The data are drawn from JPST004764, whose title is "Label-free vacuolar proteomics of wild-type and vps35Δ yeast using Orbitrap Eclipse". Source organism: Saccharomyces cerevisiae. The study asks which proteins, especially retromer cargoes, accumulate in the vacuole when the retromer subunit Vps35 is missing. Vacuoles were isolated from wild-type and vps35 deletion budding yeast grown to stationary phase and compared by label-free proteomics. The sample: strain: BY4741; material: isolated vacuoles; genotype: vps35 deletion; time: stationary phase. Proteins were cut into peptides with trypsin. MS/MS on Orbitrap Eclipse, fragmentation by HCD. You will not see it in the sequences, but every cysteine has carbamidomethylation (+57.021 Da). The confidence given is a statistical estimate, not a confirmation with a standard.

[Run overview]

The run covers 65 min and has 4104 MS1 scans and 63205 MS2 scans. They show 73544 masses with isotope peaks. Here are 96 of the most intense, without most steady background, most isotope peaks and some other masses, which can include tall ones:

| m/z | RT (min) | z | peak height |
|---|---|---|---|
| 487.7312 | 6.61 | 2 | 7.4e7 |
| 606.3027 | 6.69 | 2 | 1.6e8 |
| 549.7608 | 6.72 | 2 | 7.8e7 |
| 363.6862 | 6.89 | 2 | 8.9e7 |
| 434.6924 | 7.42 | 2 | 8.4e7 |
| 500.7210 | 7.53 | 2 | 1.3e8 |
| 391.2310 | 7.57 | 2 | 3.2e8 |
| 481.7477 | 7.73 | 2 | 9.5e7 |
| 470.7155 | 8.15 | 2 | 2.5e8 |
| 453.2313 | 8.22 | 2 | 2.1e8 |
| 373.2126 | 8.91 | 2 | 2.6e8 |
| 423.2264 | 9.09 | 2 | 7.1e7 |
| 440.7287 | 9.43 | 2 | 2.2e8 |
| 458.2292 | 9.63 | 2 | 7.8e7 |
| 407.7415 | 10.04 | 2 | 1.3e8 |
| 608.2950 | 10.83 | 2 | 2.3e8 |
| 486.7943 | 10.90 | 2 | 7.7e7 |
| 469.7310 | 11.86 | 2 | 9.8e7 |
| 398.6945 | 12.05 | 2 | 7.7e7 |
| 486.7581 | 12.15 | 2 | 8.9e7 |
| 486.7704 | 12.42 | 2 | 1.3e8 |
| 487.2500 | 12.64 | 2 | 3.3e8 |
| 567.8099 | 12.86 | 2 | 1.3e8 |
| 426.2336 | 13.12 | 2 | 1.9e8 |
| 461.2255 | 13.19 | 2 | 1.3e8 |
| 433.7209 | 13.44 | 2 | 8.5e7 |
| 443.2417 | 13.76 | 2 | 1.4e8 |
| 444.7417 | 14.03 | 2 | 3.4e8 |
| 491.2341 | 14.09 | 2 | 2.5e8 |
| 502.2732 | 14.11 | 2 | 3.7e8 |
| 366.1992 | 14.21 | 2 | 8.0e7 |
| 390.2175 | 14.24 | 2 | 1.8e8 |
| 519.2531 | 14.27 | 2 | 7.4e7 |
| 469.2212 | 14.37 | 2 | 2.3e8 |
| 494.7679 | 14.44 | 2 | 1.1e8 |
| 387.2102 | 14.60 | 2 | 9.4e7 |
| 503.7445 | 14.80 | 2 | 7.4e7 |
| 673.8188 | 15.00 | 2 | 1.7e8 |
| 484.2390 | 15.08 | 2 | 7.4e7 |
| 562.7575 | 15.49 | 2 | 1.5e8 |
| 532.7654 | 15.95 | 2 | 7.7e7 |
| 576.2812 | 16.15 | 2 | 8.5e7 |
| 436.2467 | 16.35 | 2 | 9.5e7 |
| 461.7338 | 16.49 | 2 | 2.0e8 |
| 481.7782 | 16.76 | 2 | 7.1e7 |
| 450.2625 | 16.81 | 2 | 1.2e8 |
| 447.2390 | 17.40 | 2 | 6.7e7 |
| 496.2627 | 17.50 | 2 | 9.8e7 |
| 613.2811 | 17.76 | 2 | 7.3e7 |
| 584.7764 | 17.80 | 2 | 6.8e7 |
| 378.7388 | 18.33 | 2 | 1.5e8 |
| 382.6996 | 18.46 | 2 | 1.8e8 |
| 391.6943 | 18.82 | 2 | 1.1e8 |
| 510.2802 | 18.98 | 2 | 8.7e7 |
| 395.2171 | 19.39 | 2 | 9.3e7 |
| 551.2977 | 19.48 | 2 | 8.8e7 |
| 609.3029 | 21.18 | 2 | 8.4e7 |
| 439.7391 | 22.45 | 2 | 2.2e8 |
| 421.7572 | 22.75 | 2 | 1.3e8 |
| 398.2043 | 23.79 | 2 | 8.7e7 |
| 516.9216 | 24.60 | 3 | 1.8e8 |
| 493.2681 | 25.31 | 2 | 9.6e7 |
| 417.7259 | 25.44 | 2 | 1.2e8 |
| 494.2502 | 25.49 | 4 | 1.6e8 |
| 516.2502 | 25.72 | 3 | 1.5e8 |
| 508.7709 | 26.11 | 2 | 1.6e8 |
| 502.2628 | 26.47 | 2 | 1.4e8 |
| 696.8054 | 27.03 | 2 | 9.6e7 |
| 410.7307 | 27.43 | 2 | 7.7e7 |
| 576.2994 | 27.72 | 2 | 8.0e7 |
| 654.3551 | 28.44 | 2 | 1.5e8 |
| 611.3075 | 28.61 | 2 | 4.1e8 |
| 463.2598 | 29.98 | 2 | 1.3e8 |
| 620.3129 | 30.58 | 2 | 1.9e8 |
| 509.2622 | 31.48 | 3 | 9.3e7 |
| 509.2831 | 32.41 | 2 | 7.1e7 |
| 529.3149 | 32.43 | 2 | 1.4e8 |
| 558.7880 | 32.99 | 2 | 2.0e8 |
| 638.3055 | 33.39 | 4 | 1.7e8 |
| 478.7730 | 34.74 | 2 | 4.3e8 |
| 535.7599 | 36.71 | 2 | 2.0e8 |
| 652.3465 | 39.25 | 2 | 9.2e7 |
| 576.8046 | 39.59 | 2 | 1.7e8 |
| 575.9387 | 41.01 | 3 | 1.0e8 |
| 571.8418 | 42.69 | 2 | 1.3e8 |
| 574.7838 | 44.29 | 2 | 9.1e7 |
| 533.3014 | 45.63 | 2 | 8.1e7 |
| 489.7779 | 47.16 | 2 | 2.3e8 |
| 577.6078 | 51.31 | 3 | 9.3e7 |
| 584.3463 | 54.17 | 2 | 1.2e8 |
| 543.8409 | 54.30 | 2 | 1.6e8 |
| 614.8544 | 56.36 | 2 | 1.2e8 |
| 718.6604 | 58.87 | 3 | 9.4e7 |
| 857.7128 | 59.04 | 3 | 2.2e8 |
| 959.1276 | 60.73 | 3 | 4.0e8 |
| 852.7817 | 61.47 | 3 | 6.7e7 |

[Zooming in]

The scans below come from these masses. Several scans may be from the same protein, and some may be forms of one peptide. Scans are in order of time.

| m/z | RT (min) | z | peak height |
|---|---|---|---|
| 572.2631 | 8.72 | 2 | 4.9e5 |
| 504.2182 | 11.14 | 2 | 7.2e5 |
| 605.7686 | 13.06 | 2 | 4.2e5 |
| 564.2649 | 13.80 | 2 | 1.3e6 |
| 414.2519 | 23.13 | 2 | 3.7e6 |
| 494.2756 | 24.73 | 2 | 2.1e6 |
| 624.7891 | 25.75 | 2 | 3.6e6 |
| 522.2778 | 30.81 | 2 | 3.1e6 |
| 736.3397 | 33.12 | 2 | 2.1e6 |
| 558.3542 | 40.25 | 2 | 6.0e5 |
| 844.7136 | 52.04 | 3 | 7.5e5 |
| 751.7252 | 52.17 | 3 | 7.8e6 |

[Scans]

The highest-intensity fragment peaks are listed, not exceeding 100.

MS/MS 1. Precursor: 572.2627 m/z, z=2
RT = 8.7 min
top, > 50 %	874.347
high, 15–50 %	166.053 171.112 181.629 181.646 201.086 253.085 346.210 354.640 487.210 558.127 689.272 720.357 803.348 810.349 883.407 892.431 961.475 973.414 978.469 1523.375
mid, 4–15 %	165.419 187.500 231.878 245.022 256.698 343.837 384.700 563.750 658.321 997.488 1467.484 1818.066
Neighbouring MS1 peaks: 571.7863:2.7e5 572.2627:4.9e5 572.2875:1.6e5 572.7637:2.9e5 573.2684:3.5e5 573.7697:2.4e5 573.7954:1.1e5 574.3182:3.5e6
Candidates, best first:
1) GLVGQHQGGGSM[Oxidation] [85%]
Protein: Restriction of telomere capping protein 5 (RTC5, Q12108)
Marked peaks: 166.053 -> y1+ +M[Oxidation], 253.085 -> y2+ +S, 689.272 -> y7+, 874.347 -> y9+ +GQ, 973.414 -> y10+ +V, 487.210 -> y10++, 171.112 -> b2+ +GL, 978.469 -> b11+, 810.349 -> y9-CH4SO+, 563.750 -> parent-NH3++

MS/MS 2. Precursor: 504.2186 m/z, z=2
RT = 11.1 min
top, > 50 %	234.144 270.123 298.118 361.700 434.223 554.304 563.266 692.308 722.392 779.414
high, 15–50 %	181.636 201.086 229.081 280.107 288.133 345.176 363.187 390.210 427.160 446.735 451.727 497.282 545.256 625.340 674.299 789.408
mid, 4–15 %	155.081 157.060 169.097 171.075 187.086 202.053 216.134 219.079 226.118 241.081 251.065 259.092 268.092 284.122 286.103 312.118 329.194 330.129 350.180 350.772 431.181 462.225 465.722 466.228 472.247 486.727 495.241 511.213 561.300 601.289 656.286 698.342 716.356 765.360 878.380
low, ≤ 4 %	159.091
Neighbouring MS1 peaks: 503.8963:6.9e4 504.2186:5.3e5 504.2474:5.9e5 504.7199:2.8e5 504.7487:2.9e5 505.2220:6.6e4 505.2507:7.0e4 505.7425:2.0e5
Candidates, best first:
1) EWEEAESK [99%]
Protein: Restriction of telomere capping protein 5 (RTC5, Q12108)
Marked peaks: 234.144 -> y2+ +SK, 363.187 -> y3+ +E, 434.223 -> y4+ +A, 563.266 -> y5+ +E, 692.308 -> y6+ +E, 878.380 -> y7+ +W, 216.134 -> y2-H2O+, 345.176 -> y3-H2O+, 545.256 -> y5-H2O+, 674.299 -> y6-H2O+, 431.181 -> y7-NH3++, 298.118 -> b2-H2O+, 427.160 -> b3-H2O+, 288.133 -> a2+, 312.118 -> internal EEA-H2O, 330.129 -> internal EEA, 159.091 -> Imm-W

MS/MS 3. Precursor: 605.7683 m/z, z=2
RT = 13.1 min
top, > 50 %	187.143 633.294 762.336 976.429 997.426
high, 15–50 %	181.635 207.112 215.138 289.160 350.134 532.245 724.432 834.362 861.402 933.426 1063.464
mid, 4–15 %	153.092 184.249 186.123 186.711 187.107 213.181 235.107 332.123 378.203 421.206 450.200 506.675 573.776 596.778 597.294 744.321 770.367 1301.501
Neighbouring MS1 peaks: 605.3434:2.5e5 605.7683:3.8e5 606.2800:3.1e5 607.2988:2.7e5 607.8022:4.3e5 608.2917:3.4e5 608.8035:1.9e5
Candidates, best first:
1) FSDVETQDGGR [99%]
Protein: Glycogen debranching enzyme (GDB1, Q06625)
Marked peaks: 289.160 -> y3+ +GGR, 532.245 -> y5+ +QD, 633.294 -> y6+ +T, 762.336 -> y7+ +E, 861.402 -> y8+ +V, 976.429 -> y9+ +D, 1063.464 -> y10+ +S, 235.107 -> b2+ +FS, 350.134 -> b3+ +D, 744.321 -> y7-H2O+, 332.123 -> b3-H2O+, 207.112 -> a2+

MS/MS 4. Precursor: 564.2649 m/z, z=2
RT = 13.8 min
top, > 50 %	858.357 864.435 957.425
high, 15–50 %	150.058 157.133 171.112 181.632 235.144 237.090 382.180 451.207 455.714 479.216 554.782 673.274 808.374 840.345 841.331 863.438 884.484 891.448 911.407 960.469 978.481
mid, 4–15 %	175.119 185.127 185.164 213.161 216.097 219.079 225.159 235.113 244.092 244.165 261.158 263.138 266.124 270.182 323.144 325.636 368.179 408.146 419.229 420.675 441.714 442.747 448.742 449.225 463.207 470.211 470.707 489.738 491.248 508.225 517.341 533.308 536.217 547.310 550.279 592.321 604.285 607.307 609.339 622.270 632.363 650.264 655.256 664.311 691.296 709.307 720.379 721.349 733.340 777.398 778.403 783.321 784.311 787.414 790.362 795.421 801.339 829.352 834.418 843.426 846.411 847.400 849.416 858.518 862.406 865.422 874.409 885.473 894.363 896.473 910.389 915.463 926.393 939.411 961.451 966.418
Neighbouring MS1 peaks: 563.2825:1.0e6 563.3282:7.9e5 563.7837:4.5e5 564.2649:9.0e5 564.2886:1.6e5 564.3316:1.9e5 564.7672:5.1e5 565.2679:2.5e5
Compared with scan 1, this peptide measures about 16.00 Da lighter. Recurring here: that scan's b2+ and b11+. Moved by the same mass: that scan's y1+ to 150.058, y2+ to 237.090, y7+ to 673.274, y9+ to 858.357, y10+ to 957.425.
Candidates, best first:
1) GLVGQHQGGGSM [99%]
Protein: Restriction of telomere capping protein 5 (RTC5, Q12108)
Marked peaks: 150.058 -> y1+ +M, 237.090 -> y2+ +S, 536.217 -> y6+, 673.274 -> y7+ +H, 801.339 -> y8+ +Q, 858.357 -> y9+ +G, 957.425 -> y10+ +V, 479.216 -> y10++, 171.112 -> b2+ +GL, 270.182 -> b3+ +V, 592.321 -> b6+ +GQH, 720.379 -> b7+ +Q, 777.398 -> b8+ +G, 834.418 -> b9+ +G, 891.448 -> b10+ +G, 978.481 -> b11+ +S, 489.738 -> b11++, 219.079 -> y2-H2O+, 655.256 -> y7-H2O+, 783.321 -> y8-H2O+, 784.311 -> y8-NH3+, 840.345 -> y9-H2O+, 841.331 -> y9-NH3+, 420.675 -> y9-H2O++, 939.411 -> y10-H2O+, 470.211 -> y10-H2O++, 470.707 -> y10-NH3++, 874.409 -> b10-NH3+, 960.469 -> b11-H2O+, 961.451 -> b11-NH3+, 185.164 -> internal LV-CO, 213.161 -> internal LV, 266.124 -> internal QH, 323.144 -> internal GQH, 451.207 -> internal GQHQ

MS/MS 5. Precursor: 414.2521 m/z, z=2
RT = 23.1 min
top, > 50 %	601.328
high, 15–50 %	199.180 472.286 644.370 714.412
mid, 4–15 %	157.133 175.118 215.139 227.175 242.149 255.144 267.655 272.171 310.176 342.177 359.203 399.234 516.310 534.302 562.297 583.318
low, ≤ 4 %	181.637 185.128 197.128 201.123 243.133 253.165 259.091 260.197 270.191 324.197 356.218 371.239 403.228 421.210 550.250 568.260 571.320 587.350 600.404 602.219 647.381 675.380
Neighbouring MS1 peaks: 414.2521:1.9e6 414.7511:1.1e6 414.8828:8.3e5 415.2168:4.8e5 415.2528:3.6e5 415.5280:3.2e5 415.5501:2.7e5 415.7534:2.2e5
Candidates, best first:
1) IIEISPR [99%]
Protein: Restriction of telomere capping protein 5 (RTC5, Q12108)
Marked peaks: 175.118 -> y1+ +R, 272.171 -> y2+ +P, 359.203 -> y3+ +S, 472.286 -> y4+ +I, 601.328 -> y5+ +E, 714.412 -> y6+ +I, 227.175 -> b2+ +II, 356.218 -> b3+ +E, 255.144 -> y2-NH3+, 342.177 -> y3-NH3+, 583.318 -> y5-H2O+, 199.180 -> a2+, 201.123 -> internal IS, 215.139 -> internal IE-CO, 243.133 -> internal IE
Probably co-isolated: ALGALVER [z=2] - 185.128 -> b2+, 242.149 -> b3+, 403.228 -> y3+, 516.310 -> y4+, 587.350 -> y5+, 644.370 -> y6+

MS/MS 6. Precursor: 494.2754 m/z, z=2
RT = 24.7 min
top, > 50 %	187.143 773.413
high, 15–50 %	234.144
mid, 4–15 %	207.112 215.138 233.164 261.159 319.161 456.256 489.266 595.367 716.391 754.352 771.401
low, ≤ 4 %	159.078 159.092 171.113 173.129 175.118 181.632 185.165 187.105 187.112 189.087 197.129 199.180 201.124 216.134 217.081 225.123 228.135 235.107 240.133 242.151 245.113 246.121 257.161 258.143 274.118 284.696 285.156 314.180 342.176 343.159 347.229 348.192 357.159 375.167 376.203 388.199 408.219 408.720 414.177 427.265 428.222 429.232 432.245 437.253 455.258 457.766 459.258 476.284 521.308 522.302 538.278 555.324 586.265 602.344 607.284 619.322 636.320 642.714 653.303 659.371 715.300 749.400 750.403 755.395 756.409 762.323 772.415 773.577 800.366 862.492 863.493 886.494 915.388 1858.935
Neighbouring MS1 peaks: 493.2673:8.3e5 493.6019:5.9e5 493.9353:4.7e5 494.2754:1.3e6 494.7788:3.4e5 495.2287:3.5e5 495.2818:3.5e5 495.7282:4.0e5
Candidates, best first:
1) TIGGGIGIGDK [99%]
Protein: Restriction of telomere capping protein 5 (RTC5, Q12108)
Marked peaks: 319.161 -> y3+ +GDK, 432.245 -> y4+ +I, 489.266 -> y5+ +G, 602.344 -> y6+ +I, 659.371 -> y7+ +G, 716.391 -> y8+ +G, 773.413 -> y9+ +G, 886.494 -> y10+ +I, 215.138 -> b2+ +TI, 245.113 -> y2-NH3+, 755.395 -> y9-H2O+, 197.129 -> b2-H2O+, 187.143 -> a2+, 171.113 -> internal IG, 228.135 -> internal IGG, 285.156 -> internal IGGG, 343.159 -> internal GIGD

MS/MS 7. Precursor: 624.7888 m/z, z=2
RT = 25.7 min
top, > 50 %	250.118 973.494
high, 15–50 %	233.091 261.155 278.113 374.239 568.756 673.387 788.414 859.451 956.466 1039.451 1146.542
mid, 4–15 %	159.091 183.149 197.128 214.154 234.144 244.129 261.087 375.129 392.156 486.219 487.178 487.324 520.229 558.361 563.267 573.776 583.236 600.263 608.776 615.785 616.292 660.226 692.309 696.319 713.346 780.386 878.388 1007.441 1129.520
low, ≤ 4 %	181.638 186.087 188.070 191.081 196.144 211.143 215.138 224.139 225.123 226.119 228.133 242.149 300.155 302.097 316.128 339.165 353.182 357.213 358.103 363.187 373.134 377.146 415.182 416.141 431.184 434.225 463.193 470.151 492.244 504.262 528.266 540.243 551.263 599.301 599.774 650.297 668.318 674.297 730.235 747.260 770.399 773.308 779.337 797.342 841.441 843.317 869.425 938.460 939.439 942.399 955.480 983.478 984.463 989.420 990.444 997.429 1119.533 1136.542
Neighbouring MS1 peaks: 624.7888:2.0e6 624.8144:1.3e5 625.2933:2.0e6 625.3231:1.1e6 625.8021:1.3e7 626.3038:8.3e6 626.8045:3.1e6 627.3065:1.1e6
Against scan 2, the neutral mass is about 241.14 Da heavier. The peaks in common include scan 2's y2+, y3+, y4+, y5+, y6+ and y7+.
Candidates, best first:
1) QLEWEEAESK [90%]
Protein: Restriction of telomere capping protein 5 (RTC5, Q12108)
Marked peaks: 234.144 -> y2+ +SK, 363.187 -> y3+ +E, 434.225 -> y4+ +A, 563.267 -> y5+ +E, 692.309 -> y6+ +E, 878.388 -> y7+ +W, 1007.441 -> y8+ +E, 242.149 -> b2+ +QL, 674.297 -> y6-H2O+, 431.184 -> y7-NH3++, 989.420 -> y8-H2O+, 224.139 -> b2-H2O+, 225.123 -> b2-NH3+, 353.182 -> b3-H2O+, 540.243 -> b4-NH3+, 797.342 -> b6-H2O+, 997.429 -> b8-H2O+, 214.154 -> a2+, 615.785 -> parent-H2O++, 159.091 -> Imm-W, 616.292 -> parent-H2O++ isotope

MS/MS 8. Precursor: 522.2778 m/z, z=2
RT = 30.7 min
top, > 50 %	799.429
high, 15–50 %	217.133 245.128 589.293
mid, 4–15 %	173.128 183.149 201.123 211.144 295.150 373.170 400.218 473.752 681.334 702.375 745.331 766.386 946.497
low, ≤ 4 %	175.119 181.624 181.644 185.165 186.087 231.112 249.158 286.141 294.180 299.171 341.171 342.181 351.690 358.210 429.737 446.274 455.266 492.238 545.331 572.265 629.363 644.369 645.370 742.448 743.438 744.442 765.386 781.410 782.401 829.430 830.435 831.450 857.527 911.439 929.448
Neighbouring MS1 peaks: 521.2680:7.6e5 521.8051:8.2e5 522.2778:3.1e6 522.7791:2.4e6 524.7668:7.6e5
Candidates, best first:
1) PFPLPSTER [99%]
Protein: Accumulation of dyads protein 2 (ADY2, P25613)
Marked peaks: 175.119 -> y1+ +R, 492.238 -> y4+ +STE, 589.293 -> y5+ +P, 295.150 -> y5++, 702.375 -> y6+ +L, 351.690 -> y6++, 799.429 -> y7+ +P, 400.218 -> y7++, 946.497 -> y8+ +F, 473.752 -> y8++, 245.128 -> b2+ +PF, 342.181 -> b3+ +P, 455.266 -> b4+ +L, 572.265 -> y5-NH3+, 782.401 -> y7-NH3+, 217.133 -> a2+, 183.149 -> internal PL-CO, 211.144 -> internal PL, 286.141 -> internal PST, 358.210 -> internal FPL

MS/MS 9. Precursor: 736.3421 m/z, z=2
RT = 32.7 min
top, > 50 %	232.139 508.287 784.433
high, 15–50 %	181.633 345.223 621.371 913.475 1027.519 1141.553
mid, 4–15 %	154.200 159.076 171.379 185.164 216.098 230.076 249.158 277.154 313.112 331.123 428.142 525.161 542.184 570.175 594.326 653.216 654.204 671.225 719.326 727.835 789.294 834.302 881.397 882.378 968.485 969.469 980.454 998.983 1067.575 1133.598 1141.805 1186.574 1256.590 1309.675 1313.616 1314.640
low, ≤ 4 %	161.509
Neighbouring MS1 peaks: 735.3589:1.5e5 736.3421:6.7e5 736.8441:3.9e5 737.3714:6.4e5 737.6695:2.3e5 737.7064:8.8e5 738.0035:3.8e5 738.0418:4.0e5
Candidates, best first:
1) TGGDNNEYIYIGR [99%]
Protein: Accumulation of dyads protein 2 (ADY2, P25613)
Marked peaks: 232.139 -> y2+ +GR, 345.223 -> y3+ +I, 508.287 -> y4+ +Y, 621.371 -> y5+ +I, 784.433 -> y6+ +Y, 913.475 -> y7+ +E, 1027.519 -> y8+ +N, 1141.553 -> y9+ +N, 1256.590 -> y10+ +D, 1313.616 -> y11+ +G, 159.076 -> b2+ +TG, 216.098 -> b3+ +G, 331.123 -> b4+ +D, 313.112 -> b4-H2O+, 428.142 -> b5-NH3+, 542.184 -> b6-NH3+, 671.225 -> b7-NH3+, 727.835 -> parent-NH3++, 230.076 -> internal DN, 249.158 -> internal YI-CO, 277.154 -> internal YI

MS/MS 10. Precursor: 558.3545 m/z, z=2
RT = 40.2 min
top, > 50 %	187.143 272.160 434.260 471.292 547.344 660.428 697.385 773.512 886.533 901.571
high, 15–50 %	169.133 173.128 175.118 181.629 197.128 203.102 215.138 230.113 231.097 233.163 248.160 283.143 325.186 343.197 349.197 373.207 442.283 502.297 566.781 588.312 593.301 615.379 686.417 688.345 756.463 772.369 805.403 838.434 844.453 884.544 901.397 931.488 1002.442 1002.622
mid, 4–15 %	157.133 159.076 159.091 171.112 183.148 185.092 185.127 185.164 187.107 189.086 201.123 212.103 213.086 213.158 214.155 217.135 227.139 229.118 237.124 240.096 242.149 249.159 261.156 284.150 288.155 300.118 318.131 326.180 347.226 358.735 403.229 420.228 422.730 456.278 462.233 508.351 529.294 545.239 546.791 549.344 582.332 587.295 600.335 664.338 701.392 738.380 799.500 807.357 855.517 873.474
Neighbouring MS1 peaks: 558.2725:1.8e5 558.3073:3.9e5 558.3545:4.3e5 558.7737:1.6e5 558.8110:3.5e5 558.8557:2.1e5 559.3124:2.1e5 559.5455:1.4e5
Candidates, best first:
1) LTQILISVTK [99%]
Protein: Autophagy-related protein 40 (ATG40, Q99325)
Marked peaks: 248.160 -> y2+ +TK, 347.226 -> y3+ +V, 434.260 -> y4+ +S, 547.344 -> y5+ +I, 660.428 -> y6+ +L, 773.512 -> y7+ +I, 901.571 -> y8+ +Q, 1002.622 -> y9+ +T, 215.138 -> b2+ +LT, 343.197 -> b3+ +Q, 456.278 -> b4+ +I, 884.544 -> y8-NH3+, 442.283 -> y8-H2O++, 197.128 -> b2-H2O+, 325.186 -> b3-H2O+, 187.143 -> a2+, 549.344 -> parent-H2O++, 288.155 -> internal SVT
Probably co-isolated: TGLFPEPLNK [z=2] - 159.076 -> b2+, 261.156 -> y2+, 272.160 -> b3+, 471.292 -> y4+, 600.335 -> y5+, 697.385 -> y6+, 844.453 -> y7+

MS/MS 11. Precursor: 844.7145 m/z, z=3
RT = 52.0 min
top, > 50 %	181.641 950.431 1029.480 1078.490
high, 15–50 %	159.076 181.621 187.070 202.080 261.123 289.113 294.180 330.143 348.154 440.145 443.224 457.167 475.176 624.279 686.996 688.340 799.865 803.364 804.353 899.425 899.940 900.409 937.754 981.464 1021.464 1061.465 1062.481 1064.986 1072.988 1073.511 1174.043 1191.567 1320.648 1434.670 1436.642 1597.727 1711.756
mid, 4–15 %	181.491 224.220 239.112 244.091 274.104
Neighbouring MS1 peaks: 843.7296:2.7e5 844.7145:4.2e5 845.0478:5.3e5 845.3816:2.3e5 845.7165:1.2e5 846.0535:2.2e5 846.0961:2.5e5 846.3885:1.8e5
Candidates, best first:
1) GESNSPYSIYDQLQFDQEHFK [99%]
Protein: Glycogen debranching enzyme (GDB1, Q06625)
Marked peaks: 294.180 -> y2+ +FK, 688.340 -> y5+ +QEH, 803.364 -> y6+ +D, 950.431 -> y7+ +F, 1078.490 -> y8+ +Q, 1191.567 -> y9+ +L, 1434.670 -> y11+ +DQ, 1597.727 -> y12+ +Y, 899.425 -> y14++ +SI, 1029.480 -> y16++ +PY, 1072.988 -> y17++ +S, 187.070 -> b2+ +GE, 274.104 -> b3+ +S, 475.176 -> b5+ +NS, 1061.465 -> y8-NH3+, 457.167 -> b5-H2O+, 1436.642 -> b13-H2O+, 1711.756 -> b15-H2O+, 159.076 -> a2+, 202.080 -> internal SN, 244.091 -> internal DQ, 261.123 -> internal PY, 289.113 -> internal SNS, 330.143 -> internal SPY-H2O, 348.154 -> internal SPY

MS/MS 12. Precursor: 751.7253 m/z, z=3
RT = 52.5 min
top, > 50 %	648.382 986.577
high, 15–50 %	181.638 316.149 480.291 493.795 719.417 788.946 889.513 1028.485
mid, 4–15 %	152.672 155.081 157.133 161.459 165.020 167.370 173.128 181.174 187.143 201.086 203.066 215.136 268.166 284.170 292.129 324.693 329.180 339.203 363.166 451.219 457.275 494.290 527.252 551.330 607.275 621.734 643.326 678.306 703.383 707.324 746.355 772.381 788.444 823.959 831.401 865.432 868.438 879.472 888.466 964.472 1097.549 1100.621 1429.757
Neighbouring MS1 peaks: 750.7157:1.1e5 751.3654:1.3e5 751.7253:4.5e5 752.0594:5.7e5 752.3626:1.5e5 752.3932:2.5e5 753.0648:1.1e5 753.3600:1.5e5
Candidates, best first:
1) SDLYQAFGGTLNPGLAPAPVHK [99%]
Protein: Accumulation of dyads protein 2 (ADY2, P25613)
Marked peaks: 284.170 -> y2+ +HK, 480.291 -> y4+ +PV, 551.330 -> y5+ +A, 648.382 -> y6+ +P, 324.693 -> y6++, 719.417 -> y7+ +A, 889.513 -> y9+ +GL, 986.577 -> y10+ +P, 493.795 -> y10++, 1100.621 -> y11+ +N, 788.444 -> y16++, 823.959 -> y17++ +A, 203.066 -> b2+ +SD, 316.149 -> b3+ +L, 607.275 -> b5+ +YQ, 678.306 -> b6+ +A, 879.472 -> y18-NH3++, 155.081 -> internal PG, 268.166 -> internal PGL, 292.129 -> internal YQ, 329.180 -> internal TLN, 339.203 -> internal PGLA, 363.166 -> internal YQA, 788.946 -> y16++ isotope

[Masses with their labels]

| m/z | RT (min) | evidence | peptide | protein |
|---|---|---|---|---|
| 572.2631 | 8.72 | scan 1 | GLVGQHQGGGSM[Oxidation] | RTC5 |
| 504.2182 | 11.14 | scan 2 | EWEEAESK | RTC5 |
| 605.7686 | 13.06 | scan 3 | FSDVETQDGGR | GDB1 |
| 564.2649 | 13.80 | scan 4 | GLVGQHQGGGSM | RTC5 |
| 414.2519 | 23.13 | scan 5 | IIEISPR | RTC5 |
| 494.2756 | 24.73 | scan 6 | TIGGGIGIGDK | RTC5 |
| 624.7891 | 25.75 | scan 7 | QLEWEEAESK | RTC5 |
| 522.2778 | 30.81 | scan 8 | PFPLPSTER | ADY2 |
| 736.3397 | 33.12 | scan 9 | TGGDNNEYIYIGR | ADY2 |
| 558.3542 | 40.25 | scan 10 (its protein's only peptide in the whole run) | LTQILISVTK | ATG40 (rests on one peptide) |
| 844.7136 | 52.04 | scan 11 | GESNSPYSIYDQLQFDQEHFK | GDB1 |
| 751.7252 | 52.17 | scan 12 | SDLYQAFGGTLNPGLAPAPVHK | ADY2 |

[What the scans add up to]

- Scans 1, 2, 4, 5, 6 and 7: 5 peptides of Restriction of telomere capping protein 5 (RTC5, Q12108). These scans cover residues 414-420, 436-446, 526-535 and 556-567 of its 567 residues.
- Scans 3 and 11: 2 peptides of Glycogen debranching enzyme (GDB1, Q06625). These scans cover residues 181-201 and 1296-1306 of its 1536 residues.
- Scans 8, 9 and 12: 3 peptides of Accumulation of dyads protein 2 (ADY2, P25613). These scans cover residues 47-59, 65-86 and 272-280 of its 283 residues.